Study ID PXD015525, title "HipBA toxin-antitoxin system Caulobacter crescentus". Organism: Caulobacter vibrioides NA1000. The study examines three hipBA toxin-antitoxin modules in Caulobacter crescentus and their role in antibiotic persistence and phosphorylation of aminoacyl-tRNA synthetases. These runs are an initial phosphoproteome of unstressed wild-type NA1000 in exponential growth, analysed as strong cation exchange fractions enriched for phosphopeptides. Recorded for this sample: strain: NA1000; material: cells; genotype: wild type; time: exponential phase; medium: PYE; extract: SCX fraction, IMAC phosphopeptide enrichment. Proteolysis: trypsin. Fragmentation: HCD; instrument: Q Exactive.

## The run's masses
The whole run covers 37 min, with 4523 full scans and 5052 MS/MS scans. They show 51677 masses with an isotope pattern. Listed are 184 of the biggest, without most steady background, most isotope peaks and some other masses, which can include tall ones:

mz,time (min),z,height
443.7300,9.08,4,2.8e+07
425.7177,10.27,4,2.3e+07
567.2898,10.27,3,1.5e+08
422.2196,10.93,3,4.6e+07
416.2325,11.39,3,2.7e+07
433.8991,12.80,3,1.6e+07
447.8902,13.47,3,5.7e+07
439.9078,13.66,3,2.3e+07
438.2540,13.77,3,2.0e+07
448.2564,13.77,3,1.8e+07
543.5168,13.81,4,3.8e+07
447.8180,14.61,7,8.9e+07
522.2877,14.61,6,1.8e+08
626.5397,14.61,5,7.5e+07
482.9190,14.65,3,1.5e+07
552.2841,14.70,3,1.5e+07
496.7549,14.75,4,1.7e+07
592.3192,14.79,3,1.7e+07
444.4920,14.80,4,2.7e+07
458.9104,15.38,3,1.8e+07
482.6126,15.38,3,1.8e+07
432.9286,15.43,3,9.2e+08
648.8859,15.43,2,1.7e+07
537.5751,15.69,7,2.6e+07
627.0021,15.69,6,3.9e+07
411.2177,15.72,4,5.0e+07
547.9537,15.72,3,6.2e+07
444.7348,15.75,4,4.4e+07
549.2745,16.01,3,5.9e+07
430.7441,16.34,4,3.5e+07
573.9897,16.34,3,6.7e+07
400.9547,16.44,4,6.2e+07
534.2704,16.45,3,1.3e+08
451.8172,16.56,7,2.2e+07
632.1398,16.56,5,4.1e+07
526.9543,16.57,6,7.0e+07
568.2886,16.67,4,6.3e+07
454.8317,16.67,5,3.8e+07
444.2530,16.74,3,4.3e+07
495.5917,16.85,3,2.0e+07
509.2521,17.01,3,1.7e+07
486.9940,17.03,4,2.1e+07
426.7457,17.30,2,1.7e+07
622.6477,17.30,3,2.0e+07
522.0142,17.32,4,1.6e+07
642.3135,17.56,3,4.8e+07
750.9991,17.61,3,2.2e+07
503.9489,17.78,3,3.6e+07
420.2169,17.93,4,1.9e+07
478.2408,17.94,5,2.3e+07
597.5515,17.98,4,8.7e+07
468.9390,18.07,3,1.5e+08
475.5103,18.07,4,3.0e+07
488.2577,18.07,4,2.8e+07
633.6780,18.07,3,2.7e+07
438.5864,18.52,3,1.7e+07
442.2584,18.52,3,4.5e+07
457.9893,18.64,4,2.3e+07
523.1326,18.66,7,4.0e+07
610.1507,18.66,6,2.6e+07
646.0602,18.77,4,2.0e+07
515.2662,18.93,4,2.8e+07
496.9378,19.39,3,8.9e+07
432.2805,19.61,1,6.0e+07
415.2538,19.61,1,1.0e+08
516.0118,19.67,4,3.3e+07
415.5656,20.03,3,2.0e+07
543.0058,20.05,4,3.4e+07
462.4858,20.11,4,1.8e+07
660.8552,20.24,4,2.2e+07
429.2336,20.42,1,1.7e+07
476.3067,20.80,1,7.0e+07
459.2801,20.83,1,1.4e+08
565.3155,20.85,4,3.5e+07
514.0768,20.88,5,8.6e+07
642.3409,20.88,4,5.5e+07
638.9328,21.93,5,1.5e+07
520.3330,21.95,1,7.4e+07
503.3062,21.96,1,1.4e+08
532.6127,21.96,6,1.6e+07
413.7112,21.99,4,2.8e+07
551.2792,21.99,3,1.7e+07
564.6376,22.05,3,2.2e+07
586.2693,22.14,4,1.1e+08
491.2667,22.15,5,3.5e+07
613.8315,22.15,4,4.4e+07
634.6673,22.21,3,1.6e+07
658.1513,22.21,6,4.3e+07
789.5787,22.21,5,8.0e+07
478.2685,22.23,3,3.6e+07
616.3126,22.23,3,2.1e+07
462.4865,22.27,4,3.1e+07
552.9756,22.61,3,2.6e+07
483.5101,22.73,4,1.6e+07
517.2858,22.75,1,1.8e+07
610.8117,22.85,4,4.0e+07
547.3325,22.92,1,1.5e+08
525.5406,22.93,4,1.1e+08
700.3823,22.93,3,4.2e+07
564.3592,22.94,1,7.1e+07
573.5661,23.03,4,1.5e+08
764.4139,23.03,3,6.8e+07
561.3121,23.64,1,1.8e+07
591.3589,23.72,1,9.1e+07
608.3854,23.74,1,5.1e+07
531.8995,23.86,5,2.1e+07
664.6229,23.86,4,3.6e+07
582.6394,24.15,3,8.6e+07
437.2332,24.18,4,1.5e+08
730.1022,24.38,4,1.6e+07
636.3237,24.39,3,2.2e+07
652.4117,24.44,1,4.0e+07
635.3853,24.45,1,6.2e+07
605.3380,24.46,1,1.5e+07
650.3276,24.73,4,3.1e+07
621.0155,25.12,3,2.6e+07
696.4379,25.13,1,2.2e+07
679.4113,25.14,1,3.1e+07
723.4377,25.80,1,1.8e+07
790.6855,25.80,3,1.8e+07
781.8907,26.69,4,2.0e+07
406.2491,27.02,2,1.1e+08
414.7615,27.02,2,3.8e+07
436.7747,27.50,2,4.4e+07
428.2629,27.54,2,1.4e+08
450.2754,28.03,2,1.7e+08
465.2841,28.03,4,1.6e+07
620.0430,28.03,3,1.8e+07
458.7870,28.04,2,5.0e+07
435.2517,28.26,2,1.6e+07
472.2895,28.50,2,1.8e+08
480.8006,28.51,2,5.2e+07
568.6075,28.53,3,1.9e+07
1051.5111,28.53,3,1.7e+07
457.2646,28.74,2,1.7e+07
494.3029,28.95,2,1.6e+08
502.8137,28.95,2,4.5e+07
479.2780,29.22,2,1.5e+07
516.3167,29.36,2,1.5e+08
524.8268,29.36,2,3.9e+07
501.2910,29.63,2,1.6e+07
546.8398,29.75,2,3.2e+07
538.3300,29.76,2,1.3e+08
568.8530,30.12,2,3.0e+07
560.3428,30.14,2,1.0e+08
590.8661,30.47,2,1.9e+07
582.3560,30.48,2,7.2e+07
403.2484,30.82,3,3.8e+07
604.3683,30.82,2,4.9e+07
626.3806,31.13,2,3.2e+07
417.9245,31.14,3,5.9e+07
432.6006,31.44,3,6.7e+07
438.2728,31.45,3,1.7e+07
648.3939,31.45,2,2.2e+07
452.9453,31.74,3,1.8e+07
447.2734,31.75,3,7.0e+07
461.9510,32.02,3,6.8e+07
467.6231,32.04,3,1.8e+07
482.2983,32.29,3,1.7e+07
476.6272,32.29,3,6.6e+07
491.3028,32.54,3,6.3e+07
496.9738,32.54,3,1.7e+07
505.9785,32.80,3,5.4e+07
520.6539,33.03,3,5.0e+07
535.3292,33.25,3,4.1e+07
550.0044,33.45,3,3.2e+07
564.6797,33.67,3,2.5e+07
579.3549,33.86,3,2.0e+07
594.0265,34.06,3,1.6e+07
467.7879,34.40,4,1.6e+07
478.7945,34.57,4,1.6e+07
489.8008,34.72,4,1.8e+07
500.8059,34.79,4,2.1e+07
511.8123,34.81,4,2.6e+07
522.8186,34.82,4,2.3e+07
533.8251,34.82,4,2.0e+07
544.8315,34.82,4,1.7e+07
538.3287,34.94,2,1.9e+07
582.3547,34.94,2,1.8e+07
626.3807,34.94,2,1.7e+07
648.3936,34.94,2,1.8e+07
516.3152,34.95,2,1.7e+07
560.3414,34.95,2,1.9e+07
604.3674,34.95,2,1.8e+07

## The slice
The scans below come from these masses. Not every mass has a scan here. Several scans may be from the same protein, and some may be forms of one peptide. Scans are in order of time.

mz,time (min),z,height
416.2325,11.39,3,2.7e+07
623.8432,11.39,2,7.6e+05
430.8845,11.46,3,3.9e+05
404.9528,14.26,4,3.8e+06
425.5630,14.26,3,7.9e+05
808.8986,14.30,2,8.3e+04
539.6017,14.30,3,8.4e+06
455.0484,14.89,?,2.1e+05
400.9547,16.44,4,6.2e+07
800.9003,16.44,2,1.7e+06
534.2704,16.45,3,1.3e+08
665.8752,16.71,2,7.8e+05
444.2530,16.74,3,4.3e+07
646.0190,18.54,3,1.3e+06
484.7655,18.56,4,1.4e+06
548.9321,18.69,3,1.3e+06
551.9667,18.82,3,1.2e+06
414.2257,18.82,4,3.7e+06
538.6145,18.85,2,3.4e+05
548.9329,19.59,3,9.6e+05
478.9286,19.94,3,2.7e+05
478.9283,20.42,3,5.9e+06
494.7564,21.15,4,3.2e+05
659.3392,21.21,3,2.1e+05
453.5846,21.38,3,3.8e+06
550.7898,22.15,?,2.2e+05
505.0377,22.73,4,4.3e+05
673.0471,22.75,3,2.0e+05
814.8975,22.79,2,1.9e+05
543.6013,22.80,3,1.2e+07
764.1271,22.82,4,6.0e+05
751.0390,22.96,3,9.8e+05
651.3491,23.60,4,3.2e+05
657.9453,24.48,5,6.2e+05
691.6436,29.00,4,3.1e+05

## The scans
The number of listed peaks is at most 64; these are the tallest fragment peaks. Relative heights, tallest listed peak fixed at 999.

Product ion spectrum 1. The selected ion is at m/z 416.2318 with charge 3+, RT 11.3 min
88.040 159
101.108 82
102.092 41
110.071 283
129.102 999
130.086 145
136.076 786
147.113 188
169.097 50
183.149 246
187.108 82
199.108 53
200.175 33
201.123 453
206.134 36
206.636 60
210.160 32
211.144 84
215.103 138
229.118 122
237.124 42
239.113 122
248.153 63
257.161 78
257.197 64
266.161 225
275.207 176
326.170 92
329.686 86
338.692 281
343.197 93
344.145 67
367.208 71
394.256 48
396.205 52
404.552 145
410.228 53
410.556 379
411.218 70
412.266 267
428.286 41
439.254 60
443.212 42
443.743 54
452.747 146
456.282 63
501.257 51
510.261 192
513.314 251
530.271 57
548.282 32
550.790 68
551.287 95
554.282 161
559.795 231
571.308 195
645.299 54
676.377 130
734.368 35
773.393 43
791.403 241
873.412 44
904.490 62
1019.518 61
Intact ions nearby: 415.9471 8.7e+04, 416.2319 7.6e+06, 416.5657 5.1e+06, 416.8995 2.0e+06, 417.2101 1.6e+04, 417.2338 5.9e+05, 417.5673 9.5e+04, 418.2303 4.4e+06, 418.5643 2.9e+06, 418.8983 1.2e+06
Peak labels: 147.113 [y1], 275.207 [y2], 412.266 [y3], 206.636 [y3^2], 513.314 [y4], 257.161 [y4^2], 676.377 [y5], 338.692 [y5^2], 791.403 [y6], 396.205 [y6^2], 904.490 [y7], 452.747 [y7^2], 1019.518 [y8], 510.261 [y8^2], 559.795 [y9^2], 343.197 [b3], 456.282 [b4], 571.308 [b5], 734.368 [b6], 550.790 [b9^2], 129.102 [y1-H2O], 130.086 [y1-NH3], 257.197 [y2-H2O], 394.256 [y3-H2O], 248.153 [y4-H2O^2], 329.686 [y5-H2O^2], 773.393 [y6-H2O], 443.743 [y7-H2O^2], 501.257 [y8-H2O^2], 551.287 [y9-NH3^2], 210.160 [b2-H2O], 211.144 [b2-NH3], 326.170 [b3-NH3], 439.254 [b4-NH3], 554.282 [b5-NH3], 101.108 [a1], 200.175 [a2], 428.286 [a4], 410.228 [precursor-H2O^3], 410.556 [precursor-NH3^3], 187.108 [internal VD-CO], 201.123 [internal DI-CO], 215.103 [internal VD], 229.118 [internal DI], 239.113 [internal TH], 266.161 [internal HK], 344.145 [internal DID], 367.208 [internal THK], 443.212 [internal VDID], 530.271 [internal YTHK], 88.040 [imm(D)], 110.071 [imm(H)], 136.076 [imm(Y)]
Top hit: KVDIDYTHKK, firm, 99%
Source protein: Elongation factor G (fusA, B8H414)

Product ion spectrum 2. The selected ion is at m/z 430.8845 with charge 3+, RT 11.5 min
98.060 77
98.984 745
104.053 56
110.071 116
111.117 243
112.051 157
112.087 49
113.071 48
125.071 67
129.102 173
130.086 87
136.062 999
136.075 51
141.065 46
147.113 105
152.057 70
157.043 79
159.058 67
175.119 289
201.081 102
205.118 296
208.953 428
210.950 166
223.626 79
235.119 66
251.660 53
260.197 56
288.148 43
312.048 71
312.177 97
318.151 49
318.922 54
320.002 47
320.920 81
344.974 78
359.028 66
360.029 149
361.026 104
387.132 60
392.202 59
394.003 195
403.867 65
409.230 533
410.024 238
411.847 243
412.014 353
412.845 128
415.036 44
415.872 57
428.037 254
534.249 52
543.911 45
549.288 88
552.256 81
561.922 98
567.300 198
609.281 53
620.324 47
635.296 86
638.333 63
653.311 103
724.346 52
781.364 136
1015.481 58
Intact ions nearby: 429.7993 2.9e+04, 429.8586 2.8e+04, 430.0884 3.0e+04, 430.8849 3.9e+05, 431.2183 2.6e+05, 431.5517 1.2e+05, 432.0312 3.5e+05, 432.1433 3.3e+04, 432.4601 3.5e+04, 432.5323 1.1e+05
Peak labels: 175.119 [y1], 312.177 [y2], 409.230 [y3], 205.118 [y3^2], 567.300 [y5], 638.333 [y6], 288.148 [b2], 552.256 [b4], 653.311 [b5], 724.346 [b6], 781.364 [b7], 392.202 [y3-NH3], 549.288 [y5-H2O], 620.324 [y6-H2O], 534.249 [b4-H2O], 635.296 [b5-H2O], 318.151 [b5-H2O^2], 104.053 [imm(M)], 110.071 [imm(H)], 112.087 [imm(R-NH3)], 136.075 [imm(Y)]
Top hit: MRYTTAGTPHR, firm, 99%
Source protein: Homoserine O-acetyltransferase (CCNA_03309, A0A0H3CCS8)

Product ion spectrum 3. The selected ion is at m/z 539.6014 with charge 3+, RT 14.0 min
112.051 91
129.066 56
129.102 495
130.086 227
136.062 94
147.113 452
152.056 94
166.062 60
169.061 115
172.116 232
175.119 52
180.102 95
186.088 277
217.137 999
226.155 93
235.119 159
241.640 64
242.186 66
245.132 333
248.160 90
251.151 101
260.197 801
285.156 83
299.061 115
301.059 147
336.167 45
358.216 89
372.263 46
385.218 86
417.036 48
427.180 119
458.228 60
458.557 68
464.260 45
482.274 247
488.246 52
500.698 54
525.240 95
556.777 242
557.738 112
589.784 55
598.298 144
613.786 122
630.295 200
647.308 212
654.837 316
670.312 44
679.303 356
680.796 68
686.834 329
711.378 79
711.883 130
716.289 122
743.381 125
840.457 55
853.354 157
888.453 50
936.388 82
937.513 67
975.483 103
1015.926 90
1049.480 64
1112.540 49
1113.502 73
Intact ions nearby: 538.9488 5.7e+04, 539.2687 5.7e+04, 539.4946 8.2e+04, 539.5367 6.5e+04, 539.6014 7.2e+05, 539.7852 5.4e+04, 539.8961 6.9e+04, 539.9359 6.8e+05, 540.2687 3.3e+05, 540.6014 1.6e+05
Peak labels: 147.113 [y1], 260.197 [y2], 888.453 [y7], 975.483 [y8], 488.246 [y8^2], 1112.540 [y9], 556.777 [y9^2], 630.295 [y10^2], 686.834 [y11^2], 458.228 [y11^3], 743.381 [y12^2], 245.132 [b2], 358.216 [b3], 679.303 [b11^2], 129.102 [y1-H2O], 130.086 [y1-NH3], 242.186 [y2-H2O], 598.298 [y10-CH4SO^2], 654.837 [y11-CH4SO^2], 711.378 [y12-CH4SO^2], 217.137 [a2], 711.883 [y12-CH4SO^2 iso1]
Top hit: MLLM[Oxidation]HSNNREDIK, firm, 99%
Source protein: Elongation factor G (fusA, B8H414)

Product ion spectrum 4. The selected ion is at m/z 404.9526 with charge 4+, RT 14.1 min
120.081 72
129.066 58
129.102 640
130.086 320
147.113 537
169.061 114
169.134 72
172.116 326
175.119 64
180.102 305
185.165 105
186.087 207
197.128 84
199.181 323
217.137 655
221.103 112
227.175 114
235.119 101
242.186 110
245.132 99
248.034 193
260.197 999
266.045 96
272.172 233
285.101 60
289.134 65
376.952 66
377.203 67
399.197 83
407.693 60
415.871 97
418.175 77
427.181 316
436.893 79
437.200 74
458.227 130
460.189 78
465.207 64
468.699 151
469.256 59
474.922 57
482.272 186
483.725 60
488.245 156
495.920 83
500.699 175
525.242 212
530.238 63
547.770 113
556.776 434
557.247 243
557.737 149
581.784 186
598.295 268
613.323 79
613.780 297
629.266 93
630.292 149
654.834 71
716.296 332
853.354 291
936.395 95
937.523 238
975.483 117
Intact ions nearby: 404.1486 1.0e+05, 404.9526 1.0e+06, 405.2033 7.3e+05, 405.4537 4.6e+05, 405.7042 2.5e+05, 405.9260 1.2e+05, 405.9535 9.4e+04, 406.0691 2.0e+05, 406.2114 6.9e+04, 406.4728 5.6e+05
The same neutral mass as scan 3, at another charge and at about the same time. Recurring here: scan 3's b2, y1, y2, y8, y8^2, y9^2, y10^2 and y11^3.
Peak labels: 147.113 [y1], 260.197 [y2], 975.483 [y8], 488.245 [y8^2], 556.776 [y9^2], 630.292 [y10^2], 458.227 [y11^3], 495.920 [y12^3], 245.132 [b2], 129.102 [y1-H2O], 130.086 [y1-NH3], 242.186 [y2-H2O], 547.770 [y9-H2O^2], 598.295 [y10-CH4SO^2], 217.137 [a2]
Top hit: MLLM[Oxidation]HSNNREDIK, firm, 98%
Source protein: Elongation factor G (fusA, B8H414)

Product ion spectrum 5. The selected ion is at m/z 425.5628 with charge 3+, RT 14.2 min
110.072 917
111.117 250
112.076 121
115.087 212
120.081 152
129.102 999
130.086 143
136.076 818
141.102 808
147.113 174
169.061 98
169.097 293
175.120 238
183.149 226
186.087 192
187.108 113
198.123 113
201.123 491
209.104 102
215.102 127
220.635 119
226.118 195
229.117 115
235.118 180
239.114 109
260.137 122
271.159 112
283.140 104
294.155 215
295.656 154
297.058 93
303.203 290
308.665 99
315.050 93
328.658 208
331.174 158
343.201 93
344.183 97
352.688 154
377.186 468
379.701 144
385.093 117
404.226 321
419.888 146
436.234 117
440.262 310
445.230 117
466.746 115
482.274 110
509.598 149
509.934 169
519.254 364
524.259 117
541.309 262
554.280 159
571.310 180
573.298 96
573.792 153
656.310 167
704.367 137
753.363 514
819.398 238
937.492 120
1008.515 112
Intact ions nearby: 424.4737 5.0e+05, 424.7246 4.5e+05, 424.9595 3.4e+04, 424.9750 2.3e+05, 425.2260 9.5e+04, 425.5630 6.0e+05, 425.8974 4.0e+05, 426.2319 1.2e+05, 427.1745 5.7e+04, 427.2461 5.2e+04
Against scan 1, the neutral mass is about 27.99 Da heavier. The peaks in common include that scan's b3, b5 and y1. Moved by the same mass, divided by the ion's charge: scan 1's y2 to 303.203, y3 to 440.262, y3^2 to 220.635, y4 to 541.309, y4^2 to 271.159.
Peak labels: 147.113 [y1], 303.203 [y2], 440.262 [y3], 220.635 [y3^2], 541.309 [y4], 271.159 [y4^2], 704.367 [y5], 352.688 [y5^2], 819.398 [y6], 466.746 [y7^2], 524.259 [y8^2], 573.792 [y9^2], 343.201 [b3], 571.310 [b5], 129.102 [y1-H2O], 130.086 [y1-NH3], 554.280 [b5-NH3], 419.888 [precursor-NH3^3], 110.072 [imm(H)], 136.076 [imm(Y)]
Top hit: KVDIDYTHK[Formyl]K, good, 90%
Source protein: Elongation factor G (fusA, B8H414)

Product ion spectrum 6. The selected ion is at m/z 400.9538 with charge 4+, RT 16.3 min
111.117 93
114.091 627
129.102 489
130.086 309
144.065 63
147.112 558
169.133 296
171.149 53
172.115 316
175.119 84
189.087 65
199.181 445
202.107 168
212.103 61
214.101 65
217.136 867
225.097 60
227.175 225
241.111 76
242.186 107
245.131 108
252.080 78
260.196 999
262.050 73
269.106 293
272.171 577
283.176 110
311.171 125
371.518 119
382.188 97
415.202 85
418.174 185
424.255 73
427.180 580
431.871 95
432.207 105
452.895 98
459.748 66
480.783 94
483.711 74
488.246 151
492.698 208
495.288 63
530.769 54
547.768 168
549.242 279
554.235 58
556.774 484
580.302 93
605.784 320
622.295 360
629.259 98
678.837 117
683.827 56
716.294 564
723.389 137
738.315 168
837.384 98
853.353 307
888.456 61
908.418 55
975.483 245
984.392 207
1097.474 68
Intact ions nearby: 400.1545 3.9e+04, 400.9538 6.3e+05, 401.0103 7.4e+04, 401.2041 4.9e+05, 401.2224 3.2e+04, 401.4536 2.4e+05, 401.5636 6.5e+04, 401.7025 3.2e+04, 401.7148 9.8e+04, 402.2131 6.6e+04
Relative to scan 4, the neutral mass is about 16.00 Da lighter. The peaks in common include that scan's b2, y1, y2, y8, y8^2 and y9^2. Shifted by that mass, divided by the ion's charge: scan 4's y10^2 to 622.295, y11^3 to 452.895.
Peak labels: 147.112 [y1], 260.196 [y2], 888.456 [y7], 975.483 [y8], 488.246 [y8^2], 556.774 [y9^2], 371.518 [y9^3], 622.295 [y10^2], 415.202 [y10^3], 678.837 [y11^2], 452.895 [y11^3], 245.131 [b2], 129.102 [y1-H2O], 130.086 [y1-NH3], 242.186 [y2-H2O], 547.768 [y9-H2O^2], 217.136 [a2], 382.188 [internal LMH]
Top hit: MLLMHSNNREDIK, firm, 99%
Source protein: Elongation factor G (fusA, B8H414)

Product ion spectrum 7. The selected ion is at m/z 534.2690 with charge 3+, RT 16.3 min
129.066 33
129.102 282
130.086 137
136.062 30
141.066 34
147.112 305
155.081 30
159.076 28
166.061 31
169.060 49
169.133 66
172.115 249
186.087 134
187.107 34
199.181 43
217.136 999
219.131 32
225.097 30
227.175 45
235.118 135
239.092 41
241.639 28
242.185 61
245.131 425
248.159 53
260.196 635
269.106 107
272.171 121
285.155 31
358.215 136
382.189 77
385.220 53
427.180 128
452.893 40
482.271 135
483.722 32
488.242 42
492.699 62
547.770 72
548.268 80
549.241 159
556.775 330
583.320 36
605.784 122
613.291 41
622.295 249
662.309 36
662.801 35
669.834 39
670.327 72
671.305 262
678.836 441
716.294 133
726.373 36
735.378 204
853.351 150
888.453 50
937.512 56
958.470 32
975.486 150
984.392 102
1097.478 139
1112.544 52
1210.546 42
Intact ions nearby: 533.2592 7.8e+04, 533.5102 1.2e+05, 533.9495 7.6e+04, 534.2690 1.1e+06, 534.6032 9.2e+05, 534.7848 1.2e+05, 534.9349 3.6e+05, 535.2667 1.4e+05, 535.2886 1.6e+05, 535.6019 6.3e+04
Same neutral mass as scan 6, at another charge and at about the same time. The peaks in common include scan 6's y2, y7, y8, y8^2, y9^2, y10^2, y11^2 and y11^3.
Peak labels: 147.112 [y1], 260.196 [y2], 888.453 [y7], 975.486 [y8], 488.242 [y8^2], 1112.544 [y9], 556.775 [y9^2], 622.295 [y10^2], 678.836 [y11^2], 452.893 [y11^3], 735.378 [y12^2], 245.131 [b2], 358.215 [b3], 671.305 [b11^2], 129.102 [y1-H2O], 130.086 [y1-NH3], 242.185 [y2-H2O], 547.770 [y9-H2O^2], 613.291 [y10-H2O^2], 669.834 [y11-H2O^2], 670.327 [y11-NH3^2], 726.373 [y12-H2O^2], 217.136 [a2], 199.181 [internal LL-CO], 225.097 [internal HS], 227.175 [internal LL], 269.106 [internal MH], 382.189 [internal LMH], 548.268 [y9-H2O^2 iso1]
Top hit: MLLMHSNNREDIK, firm, 99%
Source protein: Elongation factor G (fusA, B8H414)

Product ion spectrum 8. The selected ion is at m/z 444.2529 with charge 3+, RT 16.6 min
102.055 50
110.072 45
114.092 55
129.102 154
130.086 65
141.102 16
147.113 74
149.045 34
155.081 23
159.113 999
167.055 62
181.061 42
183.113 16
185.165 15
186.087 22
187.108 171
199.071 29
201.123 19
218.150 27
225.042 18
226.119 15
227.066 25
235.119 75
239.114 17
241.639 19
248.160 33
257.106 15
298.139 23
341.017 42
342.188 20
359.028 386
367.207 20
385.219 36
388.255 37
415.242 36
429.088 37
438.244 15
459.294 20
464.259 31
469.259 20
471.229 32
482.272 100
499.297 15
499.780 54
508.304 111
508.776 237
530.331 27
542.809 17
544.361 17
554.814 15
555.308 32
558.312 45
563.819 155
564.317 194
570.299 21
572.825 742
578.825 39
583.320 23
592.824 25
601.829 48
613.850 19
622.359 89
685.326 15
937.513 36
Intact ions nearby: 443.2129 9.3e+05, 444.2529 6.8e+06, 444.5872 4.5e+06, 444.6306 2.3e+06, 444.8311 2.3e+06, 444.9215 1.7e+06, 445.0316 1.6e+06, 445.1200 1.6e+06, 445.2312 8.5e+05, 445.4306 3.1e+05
Peak labels: 147.113 [y1], 218.150 [y2], 388.255 [y4], 544.361 [y5], 508.304 [y9^2], 572.825 [y10^2], 622.359 [y11^2], 415.242 [y11^3], 187.108 [b2], 592.824 [b11^2], 129.102 [y1-H2O], 130.086 [y1-NH3], 201.123 [y2-NH3], 499.297 [y9-H2O^2], 563.819 [y10-H2O^2], 564.317 [y10-NH3^2], 613.850 [y11-NH3^2], 298.139 [b3-H2O], 159.113 [a2], 438.244 [precursor-H2O^3], 385.219 [internal IRD], 102.055 [imm(E)]
Top hit: SVESIRDRLGAK, firm, 99%
Source protein: Elongation factor G (fusA, B8H414)

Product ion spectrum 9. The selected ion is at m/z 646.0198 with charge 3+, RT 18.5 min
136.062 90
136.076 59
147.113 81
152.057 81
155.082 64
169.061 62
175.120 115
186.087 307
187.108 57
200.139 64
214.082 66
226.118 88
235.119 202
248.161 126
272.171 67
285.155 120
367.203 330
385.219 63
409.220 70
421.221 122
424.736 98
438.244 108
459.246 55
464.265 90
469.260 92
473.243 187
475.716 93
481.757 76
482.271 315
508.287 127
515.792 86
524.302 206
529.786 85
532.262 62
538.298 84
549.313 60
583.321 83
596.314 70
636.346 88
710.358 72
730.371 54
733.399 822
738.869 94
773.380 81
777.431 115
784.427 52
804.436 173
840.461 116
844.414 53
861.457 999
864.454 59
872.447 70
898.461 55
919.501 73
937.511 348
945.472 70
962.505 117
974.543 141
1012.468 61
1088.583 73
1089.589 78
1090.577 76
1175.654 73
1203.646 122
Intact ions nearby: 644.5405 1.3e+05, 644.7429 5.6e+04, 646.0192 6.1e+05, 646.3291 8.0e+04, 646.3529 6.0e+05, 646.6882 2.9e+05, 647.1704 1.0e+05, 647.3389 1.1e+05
Peak labels: 175.120 [y1], 409.220 [y3], 508.287 [y4], 636.346 [y5], 733.399 [y6], 367.203 [y6^2], 804.436 [y7], 861.457 [y8], 974.543 [y9], 1088.583 [y10], 421.221 [b3], 549.313 [b4], 777.431 [b6], 424.736 [b7^2], 962.505 [b8], 481.757 [b8^2], 538.298 [b9^2], 1203.646 [b11], 945.472 [b8-NH3], 473.243 [b8-NH3^2], 529.786 [b9-NH3^2], 1175.654 [a11], 186.087 [internal AN], 226.118 [internal PQ], 285.155 [internal NIG], 136.076 [imm(Y)], 1089.589 [y10 iso1]
Top hit: RTYKVEANIGAPQVAYR, firm, 99%
Source protein: Elongation factor G (fusA, B8H414)

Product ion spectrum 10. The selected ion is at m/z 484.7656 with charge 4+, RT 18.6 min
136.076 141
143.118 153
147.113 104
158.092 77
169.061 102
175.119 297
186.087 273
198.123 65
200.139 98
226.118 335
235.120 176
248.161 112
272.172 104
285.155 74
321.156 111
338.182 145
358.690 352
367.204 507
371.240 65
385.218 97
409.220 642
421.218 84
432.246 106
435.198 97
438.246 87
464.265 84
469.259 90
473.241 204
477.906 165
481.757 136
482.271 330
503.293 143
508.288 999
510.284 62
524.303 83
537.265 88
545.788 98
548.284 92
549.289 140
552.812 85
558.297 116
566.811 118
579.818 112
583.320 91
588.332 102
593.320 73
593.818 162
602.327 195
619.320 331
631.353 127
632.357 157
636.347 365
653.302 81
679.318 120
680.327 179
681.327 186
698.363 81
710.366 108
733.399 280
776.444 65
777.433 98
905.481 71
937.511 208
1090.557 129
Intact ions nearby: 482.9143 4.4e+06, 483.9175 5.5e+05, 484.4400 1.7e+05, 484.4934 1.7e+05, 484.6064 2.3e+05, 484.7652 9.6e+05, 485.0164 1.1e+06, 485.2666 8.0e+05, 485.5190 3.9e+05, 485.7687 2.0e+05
Same neutral mass as scan 9, at another charge and at about the same time. Recurring here: that scan's b6, b8^2, y1, y3, y4, y5, y6 and y6^2.
Peak labels: 175.119 [y1], 338.182 [y2], 409.220 [y3], 508.288 [y4], 636.347 [y5], 733.399 [y6], 367.204 [y6^2], 421.218 [b3], 777.433 [b6], 481.757 [b8^2], 566.811 [b10^2], 602.327 [b11^2], 158.092 [y1-NH3], 321.156 [y2-NH3], 619.320 [y5-NH3], 358.690 [y6-NH3^2], 631.353 [b5-NH3], 473.241 [b8-NH3^2], 558.297 [b10-NH3^2], 593.320 [b11-H2O^2], 593.818 [b11-NH3^2], 186.087 [internal AN], 198.123 [internal PQ-CO], 226.118 [internal PQ], 285.155 [internal NIG], 136.076 [imm(Y)]
Top hit: RTYKVEANIGAPQVAYR, firm, 99%
Source protein: Elongation factor G (fusA, B8H414)

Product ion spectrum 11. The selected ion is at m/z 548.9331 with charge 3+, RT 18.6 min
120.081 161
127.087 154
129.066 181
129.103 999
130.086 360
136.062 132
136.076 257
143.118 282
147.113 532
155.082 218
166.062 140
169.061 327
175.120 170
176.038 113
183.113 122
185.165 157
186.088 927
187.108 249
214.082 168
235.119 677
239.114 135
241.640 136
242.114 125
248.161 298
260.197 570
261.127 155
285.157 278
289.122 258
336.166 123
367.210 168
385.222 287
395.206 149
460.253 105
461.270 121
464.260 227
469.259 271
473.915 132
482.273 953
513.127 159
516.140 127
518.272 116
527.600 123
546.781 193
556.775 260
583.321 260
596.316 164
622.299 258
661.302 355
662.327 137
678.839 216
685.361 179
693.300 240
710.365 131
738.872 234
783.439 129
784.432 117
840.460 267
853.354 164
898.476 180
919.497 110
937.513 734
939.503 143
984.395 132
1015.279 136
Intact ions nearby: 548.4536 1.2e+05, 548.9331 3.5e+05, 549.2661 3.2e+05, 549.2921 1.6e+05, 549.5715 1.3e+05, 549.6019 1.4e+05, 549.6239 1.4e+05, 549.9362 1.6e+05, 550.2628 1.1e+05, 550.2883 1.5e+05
Against scan 3, the neutral mass is about 28.00 Da heavier. Shared peaks include scan 3's y1, y2 and y9^2. Shifted by that mass, divided by the ion's charge: that scan's b11^2 to 693.300.
Peak labels: 147.113 [y1], 260.197 [y2], 556.775 [y9^2], 622.299 [y10^2], 678.839 [y11^2], 176.038 [b1], 289.122 [b2], 693.300 [b11^2], 129.103 [y1-H2O], 130.086 [y1-NH3], 261.127 [a2], 527.600 [precursor-CH4SO^3]
Top hit: [Formyl]-M[Oxidation]LLMHSNNREDIK, good, 90%
Source protein: Elongation factor G (fusA, B8H414)

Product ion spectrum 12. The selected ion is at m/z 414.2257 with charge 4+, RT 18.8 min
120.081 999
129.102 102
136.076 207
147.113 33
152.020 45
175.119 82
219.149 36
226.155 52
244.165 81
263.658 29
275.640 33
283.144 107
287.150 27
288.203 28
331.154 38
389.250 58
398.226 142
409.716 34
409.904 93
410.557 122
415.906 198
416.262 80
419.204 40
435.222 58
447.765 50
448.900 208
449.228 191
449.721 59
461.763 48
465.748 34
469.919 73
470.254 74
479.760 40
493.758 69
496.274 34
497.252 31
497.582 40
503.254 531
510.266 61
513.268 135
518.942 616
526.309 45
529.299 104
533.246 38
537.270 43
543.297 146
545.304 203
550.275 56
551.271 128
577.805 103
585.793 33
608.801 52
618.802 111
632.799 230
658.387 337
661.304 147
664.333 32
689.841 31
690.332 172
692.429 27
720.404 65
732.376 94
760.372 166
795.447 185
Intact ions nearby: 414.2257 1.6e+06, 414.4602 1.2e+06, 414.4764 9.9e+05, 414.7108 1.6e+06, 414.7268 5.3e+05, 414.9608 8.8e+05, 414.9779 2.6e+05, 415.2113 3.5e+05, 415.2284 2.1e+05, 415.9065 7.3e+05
Peak labels: 175.119 [y1], 288.203 [y2], 416.262 [y3], 545.304 [y4], 658.387 [y5], 795.447 [y6], 398.226 [y6^2], 447.765 [y7^2], 469.919 [y11^3], 518.942 [y12^3], 760.372 [b6], 219.149 [a2], 732.376 [a6], 419.204 [internal FRD], 533.246 [internal FRDN], 120.081 [imm(F)], 470.254 [y11^3 iso1]
Top hit: VFRDNQVHLEQLR, firm, 99%
Source protein: Chemoreceptor McpA (mcpA, Q00986)

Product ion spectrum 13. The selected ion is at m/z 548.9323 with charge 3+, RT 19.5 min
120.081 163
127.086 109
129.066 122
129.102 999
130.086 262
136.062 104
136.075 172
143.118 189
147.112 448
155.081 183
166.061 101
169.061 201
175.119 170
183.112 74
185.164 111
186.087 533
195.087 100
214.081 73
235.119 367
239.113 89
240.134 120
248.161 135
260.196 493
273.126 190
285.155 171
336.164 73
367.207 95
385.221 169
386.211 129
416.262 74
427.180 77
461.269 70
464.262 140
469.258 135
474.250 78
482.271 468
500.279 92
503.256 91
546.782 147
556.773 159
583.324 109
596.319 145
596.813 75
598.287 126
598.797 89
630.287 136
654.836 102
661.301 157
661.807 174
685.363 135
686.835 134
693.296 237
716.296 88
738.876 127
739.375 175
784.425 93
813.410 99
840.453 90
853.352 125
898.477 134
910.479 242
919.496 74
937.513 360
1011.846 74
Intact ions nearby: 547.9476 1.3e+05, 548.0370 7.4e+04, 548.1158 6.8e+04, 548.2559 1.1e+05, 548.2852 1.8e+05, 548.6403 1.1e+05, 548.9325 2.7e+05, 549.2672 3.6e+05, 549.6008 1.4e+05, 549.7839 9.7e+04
Peak labels: 147.112 [y1], 260.196 [y2], 556.773 [y9^2], 630.287 [y10^2], 686.835 [y11^2], 273.126 [b2], 386.211 [b3], 693.296 [b11^2], 129.102 [y1-H2O], 130.086 [y1-NH3], 654.836 [y11-CH4SO^2]
Top hit: [Formyl]-MLLM[Oxidation]HSNNREDIK, tentative, 40%; else something unlisted, tentative, 60%
Source protein: Elongation factor G (fusA, B8H414), if the peptide is right

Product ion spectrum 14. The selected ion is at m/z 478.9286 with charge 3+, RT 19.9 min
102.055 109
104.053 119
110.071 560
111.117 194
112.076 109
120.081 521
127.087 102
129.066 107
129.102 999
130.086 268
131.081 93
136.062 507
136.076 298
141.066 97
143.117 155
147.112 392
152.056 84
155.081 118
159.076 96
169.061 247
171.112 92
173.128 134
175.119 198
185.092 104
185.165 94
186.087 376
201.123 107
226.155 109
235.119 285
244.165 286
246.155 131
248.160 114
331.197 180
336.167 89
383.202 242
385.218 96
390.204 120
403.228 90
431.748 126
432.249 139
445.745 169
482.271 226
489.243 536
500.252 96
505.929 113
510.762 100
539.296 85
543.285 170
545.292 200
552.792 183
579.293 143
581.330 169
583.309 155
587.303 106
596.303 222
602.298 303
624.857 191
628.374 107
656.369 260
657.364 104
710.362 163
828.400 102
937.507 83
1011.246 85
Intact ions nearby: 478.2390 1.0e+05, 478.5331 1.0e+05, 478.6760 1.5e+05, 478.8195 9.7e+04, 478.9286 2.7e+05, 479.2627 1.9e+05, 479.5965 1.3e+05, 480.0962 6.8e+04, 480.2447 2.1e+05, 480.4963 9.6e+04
Peak labels: 175.119 [y1], 543.285 [y5], 482.271 [b10^2], 383.202 [y3-H2O], 129.102 [a2], 102.055 [imm(E)], 110.071 [imm(H)]
Top hit: GVAVHVVTEAAPER, tentative, 50%; else something unlisted, tentative, 50%
Source protein: histidine kinase (kdpD, A0A0H3C8H5), if the peptide is right

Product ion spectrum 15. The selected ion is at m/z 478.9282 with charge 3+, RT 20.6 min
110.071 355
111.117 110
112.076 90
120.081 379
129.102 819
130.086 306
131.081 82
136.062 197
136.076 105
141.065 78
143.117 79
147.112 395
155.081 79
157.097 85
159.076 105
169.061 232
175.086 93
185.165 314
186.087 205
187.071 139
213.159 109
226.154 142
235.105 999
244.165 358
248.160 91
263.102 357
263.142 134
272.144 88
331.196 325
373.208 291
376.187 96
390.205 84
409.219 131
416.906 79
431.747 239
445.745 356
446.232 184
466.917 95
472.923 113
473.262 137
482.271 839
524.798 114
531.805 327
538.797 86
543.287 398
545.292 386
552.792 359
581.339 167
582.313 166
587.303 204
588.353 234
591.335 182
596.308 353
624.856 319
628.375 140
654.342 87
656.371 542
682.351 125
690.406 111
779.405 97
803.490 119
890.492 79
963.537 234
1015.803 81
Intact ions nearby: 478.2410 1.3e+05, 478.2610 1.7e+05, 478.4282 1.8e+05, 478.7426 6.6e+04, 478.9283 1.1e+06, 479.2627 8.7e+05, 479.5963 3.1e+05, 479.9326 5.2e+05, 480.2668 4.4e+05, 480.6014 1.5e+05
Peak labels: 543.287 [y5], 272.144 [y5^2], 157.097 [b2], 963.537 [b10], 482.271 [b10^2], 263.142 [y5-H2O^2], 473.262 [b10-H2O^2], 129.102 [a2], 472.923 [precursor-H2O^3], 110.071 [imm(H)]
Top hit: GVAVHVVTEAAPER, tentative, 60%; else something unlisted, tentative, 40%
Source protein: histidine kinase (kdpD, A0A0H3C8H5), if the peptide is right

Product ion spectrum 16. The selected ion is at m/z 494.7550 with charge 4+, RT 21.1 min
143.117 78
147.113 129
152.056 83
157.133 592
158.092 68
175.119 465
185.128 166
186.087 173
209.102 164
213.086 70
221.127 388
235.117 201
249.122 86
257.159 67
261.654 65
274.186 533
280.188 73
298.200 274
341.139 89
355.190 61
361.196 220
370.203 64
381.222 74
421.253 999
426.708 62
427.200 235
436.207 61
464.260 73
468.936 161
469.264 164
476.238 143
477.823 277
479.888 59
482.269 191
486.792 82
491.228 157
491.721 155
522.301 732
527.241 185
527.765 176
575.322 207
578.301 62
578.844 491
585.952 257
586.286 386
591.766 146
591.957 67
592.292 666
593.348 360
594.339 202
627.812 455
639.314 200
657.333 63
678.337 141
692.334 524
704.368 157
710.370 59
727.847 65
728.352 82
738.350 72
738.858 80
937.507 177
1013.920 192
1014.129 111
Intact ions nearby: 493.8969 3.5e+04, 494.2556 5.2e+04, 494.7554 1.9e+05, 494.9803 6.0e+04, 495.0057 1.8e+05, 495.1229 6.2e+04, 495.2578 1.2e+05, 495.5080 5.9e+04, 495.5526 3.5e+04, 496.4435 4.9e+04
Peak labels: 175.119 [y1], 274.186 [y2], 421.253 [y3], 522.301 [y4], 261.654 [y4^2], 185.128 [b2], 370.203 [b4], 527.765 [b9^2], 592.292 [b10^2], 627.812 [b11^2], 692.334 [b12^2], 727.847 [b13^2], 158.092 [y1-NH3], 257.159 [y2-NH3], 575.322 [y5-H2O], 704.368 [y6-H2O], 591.766 [y10-H2O^2], 738.350 [y12-H2O^2], 157.133 [a2], 186.087 [internal QG], 221.127 [internal TF-CO], 249.122 [internal TF], 728.352 [b13^2 iso1], 738.858 [y12-H2O^2 iso1]
Top hit: ALQGLHRYDEAEATFVR, firm, 99%
Source protein: Tetratricopeptide repeat-containing 2OG-Fe(II) oxygenase (CCNA_02909, A0A0H3CAZ9)

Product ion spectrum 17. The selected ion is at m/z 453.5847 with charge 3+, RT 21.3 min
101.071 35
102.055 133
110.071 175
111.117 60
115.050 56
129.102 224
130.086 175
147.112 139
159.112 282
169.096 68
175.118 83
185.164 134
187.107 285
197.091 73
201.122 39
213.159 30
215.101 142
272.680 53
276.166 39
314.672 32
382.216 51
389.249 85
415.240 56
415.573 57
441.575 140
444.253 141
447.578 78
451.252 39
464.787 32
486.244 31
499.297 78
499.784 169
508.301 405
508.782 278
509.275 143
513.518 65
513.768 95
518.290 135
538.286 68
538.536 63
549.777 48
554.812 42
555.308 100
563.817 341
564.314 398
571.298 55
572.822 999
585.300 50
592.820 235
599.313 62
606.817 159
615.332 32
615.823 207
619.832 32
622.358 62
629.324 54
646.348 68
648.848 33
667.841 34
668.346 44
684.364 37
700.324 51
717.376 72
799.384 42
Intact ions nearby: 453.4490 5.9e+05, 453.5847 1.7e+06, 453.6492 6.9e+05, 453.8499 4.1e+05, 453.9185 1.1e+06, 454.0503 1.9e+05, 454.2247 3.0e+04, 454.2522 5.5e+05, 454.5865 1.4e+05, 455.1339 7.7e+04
Compared with scan 8, this peptide measures about 28.00 Da heavier. Recurring here: scan 8's y1, y9^2, y10^2, y11^2 and y11^3. Shifted by that mass, divided by the ion's charge: that scan's b2 to 215.101, b11^2 to 606.817.
Peak labels: 147.112 [y1], 272.680 [y5^2], 464.787 [y8^2], 508.301 [y9^2], 572.822 [y10^2], 382.216 [y10^3], 622.358 [y11^2], 415.240 [y11^3], 215.101 [b2], 486.244 [b8^2], 571.298 [b10^2], 606.817 [b11^2], 129.102 [y1-H2O], 130.086 [y1-NH3], 201.122 [y2-NH3], 499.297 [y9-H2O^2], 499.784 [y9-NH3^2], 563.817 [y10-H2O^2], 564.314 [y10-NH3^2], 197.091 [b2-H2O], 187.107 [a2], 447.578 [precursor-H2O^3], 102.055 [imm(E)], 415.573 [y11^3 iso1]
Top hit: [Formyl]-SVESIRDRLGAK, fair, 80%; else S[Formyl]VESIRDRLGAK, speculative, 5%
Source protein: Elongation factor G (fusA, B8H414)

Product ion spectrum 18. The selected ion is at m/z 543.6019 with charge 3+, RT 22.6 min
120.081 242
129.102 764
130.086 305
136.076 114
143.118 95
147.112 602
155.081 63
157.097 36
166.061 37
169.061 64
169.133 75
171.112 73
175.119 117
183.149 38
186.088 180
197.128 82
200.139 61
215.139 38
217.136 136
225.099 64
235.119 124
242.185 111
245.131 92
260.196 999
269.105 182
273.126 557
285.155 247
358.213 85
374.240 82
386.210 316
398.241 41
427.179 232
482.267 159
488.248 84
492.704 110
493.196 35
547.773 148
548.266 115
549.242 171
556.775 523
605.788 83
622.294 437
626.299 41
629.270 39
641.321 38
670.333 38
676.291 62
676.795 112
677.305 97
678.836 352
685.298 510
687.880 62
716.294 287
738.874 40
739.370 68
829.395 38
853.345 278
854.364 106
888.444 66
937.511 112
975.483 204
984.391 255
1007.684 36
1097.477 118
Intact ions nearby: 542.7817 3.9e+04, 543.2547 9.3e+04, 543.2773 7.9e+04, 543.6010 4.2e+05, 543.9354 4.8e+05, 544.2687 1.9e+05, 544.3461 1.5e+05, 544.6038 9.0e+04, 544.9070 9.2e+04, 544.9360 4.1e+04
Compared with scan 11, the neutral mass is about 15.99 Da lighter. Recurring here: that scan's y1, y2, y9^2, y10^2 and y11^2. Moved by the same mass, divided by the ion's charge: that scan's b2 to 273.126, b11^2 to 685.298.
Peak labels: 147.112 [y1], 260.196 [y2], 888.444 [y7], 975.483 [y8], 488.248 [y8^2], 556.775 [y9^2], 622.294 [y10^2], 678.836 [y11^2], 273.126 [b2], 386.210 [b3], 685.298 [b11^2], 129.102 [y1-H2O], 130.086 [y1-NH3], 242.185 [y2-H2O], 547.773 [y9-H2O^2], 548.266 [y9-NH3^2], 676.291 [b11-H2O^2], 676.795 [b11-NH3^2], 245.131 [a2], 358.213 [a3], 225.099 [internal HS], 269.105 [internal MH]
Top hit: [Formyl]-MLLMHSNNREDIK, good, 85%; else something unlisted, speculative, 15%
Source protein: Elongation factor G (fusA, B8H414)

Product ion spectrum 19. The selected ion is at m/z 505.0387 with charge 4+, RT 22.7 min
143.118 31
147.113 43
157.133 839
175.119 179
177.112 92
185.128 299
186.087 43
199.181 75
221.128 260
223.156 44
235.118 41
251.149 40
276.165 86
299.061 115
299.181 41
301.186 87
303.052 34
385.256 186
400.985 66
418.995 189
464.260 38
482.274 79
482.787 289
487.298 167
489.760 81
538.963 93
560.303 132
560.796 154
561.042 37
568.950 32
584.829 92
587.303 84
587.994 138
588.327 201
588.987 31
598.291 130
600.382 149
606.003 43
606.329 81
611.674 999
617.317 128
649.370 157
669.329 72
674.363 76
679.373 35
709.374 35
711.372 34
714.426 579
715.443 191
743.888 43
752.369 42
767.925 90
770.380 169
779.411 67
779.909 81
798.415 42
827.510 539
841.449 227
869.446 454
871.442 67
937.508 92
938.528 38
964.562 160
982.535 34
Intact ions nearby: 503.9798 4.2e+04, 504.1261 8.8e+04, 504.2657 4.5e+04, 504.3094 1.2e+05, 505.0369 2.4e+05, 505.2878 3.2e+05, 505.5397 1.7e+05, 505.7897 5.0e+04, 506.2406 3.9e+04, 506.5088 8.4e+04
Peak labels: 175.119 [y1], 487.298 [y4], 600.382 [y5], 714.426 [y6], 827.510 [y7], 964.562 [y8], 482.787 [y8^2], 767.925 [y14^2], 587.994 [y16^3], 611.674 [y17^3], 649.370 [y18^3], 185.128 [b2], 709.374 [b14^2], 587.303 [b12-NH3^2], 157.133 [a2], 223.156 [internal HL-CO], 251.149 [internal HL], 299.181 [internal AAR], 464.260 [internal VHLN], 588.327 [y16^3 iso1]
Top hit: ALAARPSDATVHLNLAQLR, firm, 99%
Source protein: Tetratricopeptide repeat-containing 2OG-Fe(II) oxygenase (CCNA_02909, A0A0H3CAZ9)

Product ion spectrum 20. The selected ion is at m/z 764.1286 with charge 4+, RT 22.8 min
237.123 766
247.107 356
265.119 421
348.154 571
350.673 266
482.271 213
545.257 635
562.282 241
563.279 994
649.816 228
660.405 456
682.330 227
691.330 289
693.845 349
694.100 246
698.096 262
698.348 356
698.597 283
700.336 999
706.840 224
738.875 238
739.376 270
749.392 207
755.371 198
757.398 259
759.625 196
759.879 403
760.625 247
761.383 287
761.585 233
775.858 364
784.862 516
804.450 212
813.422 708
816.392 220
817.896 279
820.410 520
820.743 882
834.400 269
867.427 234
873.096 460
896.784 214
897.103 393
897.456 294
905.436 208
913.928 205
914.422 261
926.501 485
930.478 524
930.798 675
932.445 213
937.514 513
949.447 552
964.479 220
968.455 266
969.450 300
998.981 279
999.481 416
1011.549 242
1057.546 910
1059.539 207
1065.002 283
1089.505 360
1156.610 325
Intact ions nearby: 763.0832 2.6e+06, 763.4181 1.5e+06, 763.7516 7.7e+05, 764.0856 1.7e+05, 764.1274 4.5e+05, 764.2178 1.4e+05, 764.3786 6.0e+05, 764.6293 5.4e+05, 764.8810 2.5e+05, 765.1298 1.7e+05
Peak labels: 563.279 [y7], 700.336 [y8], 350.673 [y8^2], 813.422 [y9], 926.501 [y10], 1057.546 [y11], 1156.610 [y12], 820.410 [y24^3], 873.096 [y26^3], 896.784 [y27^3], 930.478 [y28^3], 698.096 [y28^4], 265.119 [b2], 649.816 [b12^2], 913.928 [b17^2], 949.447 [b18^2], 998.981 [b19^2], 682.330 [y8-H2O], 247.107 [b2-H2O], 348.154 [b3-H2O], 968.455 [b9-NH3], 237.123 [a2], 759.625 [precursor-H2O^4], 759.879 [precursor-NH3^4], 698.348 [y28^4 iso1], 698.597 [y28^4 iso2], 820.743 [y24^3 iso1], 914.422 [b17^2 iso1], 969.450 [b9-NH3 iso1], 999.481 [b19^2 iso1]
Top hit: YTTAGTPHRNAQGEIDNAVMLLHGTGGSGK, good, 90%
Source protein: Homoserine O-acetyltransferase (CCNA_03309, A0A0H3CCS8)

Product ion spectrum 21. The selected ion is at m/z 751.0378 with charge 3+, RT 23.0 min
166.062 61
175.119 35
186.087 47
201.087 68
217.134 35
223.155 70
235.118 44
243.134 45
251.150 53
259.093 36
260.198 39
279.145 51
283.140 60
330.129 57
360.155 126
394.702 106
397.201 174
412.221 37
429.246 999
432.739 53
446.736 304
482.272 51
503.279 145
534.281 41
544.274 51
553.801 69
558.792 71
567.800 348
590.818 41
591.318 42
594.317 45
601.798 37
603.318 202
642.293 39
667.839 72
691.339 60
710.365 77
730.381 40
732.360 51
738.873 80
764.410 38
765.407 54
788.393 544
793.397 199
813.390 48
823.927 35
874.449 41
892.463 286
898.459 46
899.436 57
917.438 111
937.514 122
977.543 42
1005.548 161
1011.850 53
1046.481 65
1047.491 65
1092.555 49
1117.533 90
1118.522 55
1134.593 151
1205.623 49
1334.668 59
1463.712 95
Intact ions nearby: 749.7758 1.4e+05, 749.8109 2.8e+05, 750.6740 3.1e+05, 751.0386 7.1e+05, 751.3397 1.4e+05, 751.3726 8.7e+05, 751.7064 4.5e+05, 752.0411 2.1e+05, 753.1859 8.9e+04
Peak labels: nothing assigned
Top hit: no peptide assigned

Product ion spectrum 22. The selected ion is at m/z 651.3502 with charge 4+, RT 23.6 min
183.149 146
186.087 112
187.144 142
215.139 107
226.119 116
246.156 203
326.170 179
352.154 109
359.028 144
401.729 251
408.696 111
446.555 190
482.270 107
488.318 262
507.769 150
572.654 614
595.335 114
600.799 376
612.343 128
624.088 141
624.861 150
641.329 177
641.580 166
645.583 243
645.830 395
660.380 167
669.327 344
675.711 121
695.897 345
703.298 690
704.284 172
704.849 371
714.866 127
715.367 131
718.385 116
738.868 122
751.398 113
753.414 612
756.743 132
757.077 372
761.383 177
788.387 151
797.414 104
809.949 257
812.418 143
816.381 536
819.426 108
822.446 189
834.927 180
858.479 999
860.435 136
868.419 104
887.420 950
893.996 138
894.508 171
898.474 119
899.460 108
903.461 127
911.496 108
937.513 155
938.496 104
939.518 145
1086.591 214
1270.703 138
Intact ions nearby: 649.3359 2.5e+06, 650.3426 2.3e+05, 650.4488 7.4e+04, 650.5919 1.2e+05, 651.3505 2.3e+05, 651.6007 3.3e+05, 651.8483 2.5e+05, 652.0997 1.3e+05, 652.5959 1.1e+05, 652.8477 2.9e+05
Peak labels: 488.318 [y4], 624.861 [y11^2], 660.380 [y12^2], 695.897 [y13^2], 753.414 [y14^2], 809.949 [y15^2], 858.479 [y16^2], 572.654 [y16^3], 893.996 [y17^2], 703.298 [b7], 352.154 [b7^2], 816.381 [b8], 408.696 [b8^2], 887.420 [b9], 186.087 [b4-NH3^2], 669.327 [b14-NH3^2], 761.383 [b16-NH3^2], 788.387 [a8], 187.144 [internal TL-CO], 215.139 [internal TL], 326.170 [internal PLD]
Top hit: SGRSDEALAPLDAAIARHPADVTLR, good, 90%
Source protein: Tetratricopeptide repeat-containing 2OG-Fe(II) oxygenase (CCNA_02909, A0A0H3CAZ9)

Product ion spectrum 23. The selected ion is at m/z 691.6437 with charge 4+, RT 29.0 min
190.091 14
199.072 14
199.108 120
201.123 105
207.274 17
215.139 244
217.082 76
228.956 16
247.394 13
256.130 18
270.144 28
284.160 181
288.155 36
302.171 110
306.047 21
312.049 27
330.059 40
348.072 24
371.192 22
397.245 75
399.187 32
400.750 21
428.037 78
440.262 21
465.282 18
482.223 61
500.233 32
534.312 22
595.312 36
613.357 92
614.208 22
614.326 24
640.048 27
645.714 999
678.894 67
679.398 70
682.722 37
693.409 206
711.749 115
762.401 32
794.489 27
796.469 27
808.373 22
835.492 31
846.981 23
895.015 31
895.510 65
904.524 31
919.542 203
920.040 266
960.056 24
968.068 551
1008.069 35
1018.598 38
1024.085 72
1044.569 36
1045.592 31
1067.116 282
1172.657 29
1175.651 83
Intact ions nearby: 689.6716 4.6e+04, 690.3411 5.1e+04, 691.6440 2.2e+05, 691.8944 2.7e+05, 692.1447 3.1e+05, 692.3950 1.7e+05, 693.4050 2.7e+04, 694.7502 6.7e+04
Peak labels: 400.750 [y7^2], 465.282 [y8^2], 1044.569 [y9], 1172.657 [y10], 678.894 [y12^2], 835.492 [y15^2], 919.542 [y17^2], 613.357 [y17^3], 968.068 [y18^2], 645.714 [y18^3], 1018.598 [y19^2], 679.398 [y19^3], 1067.116 [y20^2], 711.749 [y20^3], 215.139 [b2], 302.171 [b3], 284.160 [b3-H2O], 397.245 [b4-H2O], 199.072 [internal SE-H2O], 199.108 [internal PT], 201.123 [internal IS], 217.082 [internal SE], 256.130 [internal PAS], 270.144 [internal SIS-H2O], 288.155 [internal SIS], 920.040 [y17^2 iso1]
Top hit: TISISEPTPPASLLAIKDEIRAEALK, good, 90%
Source protein: Epoxyqueuosine reductase (queG, A0A0H3CD15)

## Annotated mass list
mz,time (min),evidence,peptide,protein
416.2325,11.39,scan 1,KVDIDYTHKK,fusA
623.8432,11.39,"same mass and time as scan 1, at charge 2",KVDIDYTHKK,fusA
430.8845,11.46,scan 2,MRYTTAGTPHR,Homoserine O-acetyltransferase (A0A0H3CCS8)
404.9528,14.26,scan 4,MLLM[Oxidation]HSNNREDIK,fusA
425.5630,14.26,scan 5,KVDIDYTHK[Formyl]K,fusA
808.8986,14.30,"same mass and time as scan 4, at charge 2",MLLM[Oxidation]HSNNREDIK,fusA
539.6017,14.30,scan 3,MLLM[Oxidation]HSNNREDIK,fusA
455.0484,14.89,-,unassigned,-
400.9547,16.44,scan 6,MLLMHSNNREDIK,fusA
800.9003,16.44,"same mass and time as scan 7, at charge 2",MLLMHSNNREDIK,fusA
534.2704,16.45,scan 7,MLLMHSNNREDIK,fusA
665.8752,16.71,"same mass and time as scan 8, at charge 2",SVESIRDRLGAK,fusA
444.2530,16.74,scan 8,SVESIRDRLGAK,fusA
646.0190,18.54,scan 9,RTYKVEANIGAPQVAYR,fusA
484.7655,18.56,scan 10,RTYKVEANIGAPQVAYR,fusA
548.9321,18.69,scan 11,[Formyl]-M[Oxidation]LLMHSNNREDIK,fusA
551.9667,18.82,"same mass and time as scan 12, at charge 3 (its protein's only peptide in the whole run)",VFRDNQVHLEQLR,mcpA (rests on one peptide)
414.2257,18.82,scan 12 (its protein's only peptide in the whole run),VFRDNQVHLEQLR,mcpA (rests on one peptide)
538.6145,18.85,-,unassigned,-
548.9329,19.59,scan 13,[Formyl]-MLLM[Oxidation]HSNNREDIK (only a guess),"fusA, if the peptide is right"
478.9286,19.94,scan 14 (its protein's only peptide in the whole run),GVAVHVVTEAAPER (uncertain),"kdpD, if the peptide is right (rests on one peptide)"
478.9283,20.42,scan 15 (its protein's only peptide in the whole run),GVAVHVVTEAAPER (uncertain),"kdpD, if the peptide is right (rests on one peptide)"
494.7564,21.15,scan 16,ALQGLHRYDEAEATFVR,Tetratricopeptide repeat-containing 2OG-Fe(II) oxygenase (A0A0H3CAZ9)
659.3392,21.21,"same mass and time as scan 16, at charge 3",ALQGLHRYDEAEATFVR,Tetratricopeptide repeat-containing 2OG-Fe(II) oxygenase (A0A0H3CAZ9)
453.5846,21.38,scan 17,[Formyl]-SVESIRDRLGAK (site uncertain),fusA
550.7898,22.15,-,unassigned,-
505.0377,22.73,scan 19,ALAARPSDATVHLNLAQLR,Tetratricopeptide repeat-containing 2OG-Fe(II) oxygenase (A0A0H3CAZ9)
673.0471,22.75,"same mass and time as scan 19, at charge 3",ALAARPSDATVHLNLAQLR,Tetratricopeptide repeat-containing 2OG-Fe(II) oxygenase (A0A0H3CAZ9)
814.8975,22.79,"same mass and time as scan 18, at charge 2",[Formyl]-MLLMHSNNREDIK,fusA
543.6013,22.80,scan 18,[Formyl]-MLLMHSNNREDIK,fusA
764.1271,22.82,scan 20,YTTAGTPHRNAQGEIDNAVMLLHGTGGSGK,Homoserine O-acetyltransferase (A0A0H3CCS8)
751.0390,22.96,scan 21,unassigned,-
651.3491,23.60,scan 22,SGRSDEALAPLDAAIARHPADVTLR,Tetratricopeptide repeat-containing 2OG-Fe(II) oxygenase (A0A0H3CAZ9)
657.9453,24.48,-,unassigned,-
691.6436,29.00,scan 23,TISISEPTPPASLLAIKDEIRAEALK,queG

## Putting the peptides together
- Scans 1, 3, 4, 5, 6, 7, 8, 9, 10, 11, 17 and 18: 4 peptides of Elongation factor G (fusA, B8H414). These scans cover residues 147-158, 355-367, 468-484 and 490-499 of its 692 residues. Scan 13 may belong here too.
- Scans 2 and 20: 2 peptides of Homoserine O-acetyltransferase (CCNA_03309, A0A0H3CCS8). These scans cover residues 53-84 of its 358 residues.
- Scans 16, 19 and 22: 3 peptides of Tetratricopeptide repeat-containing 2OG-Fe(II) oxygenase (CCNA_02909, A0A0H3CAZ9). These scans cover residues 113-148 and 152-176 of its 497 residues.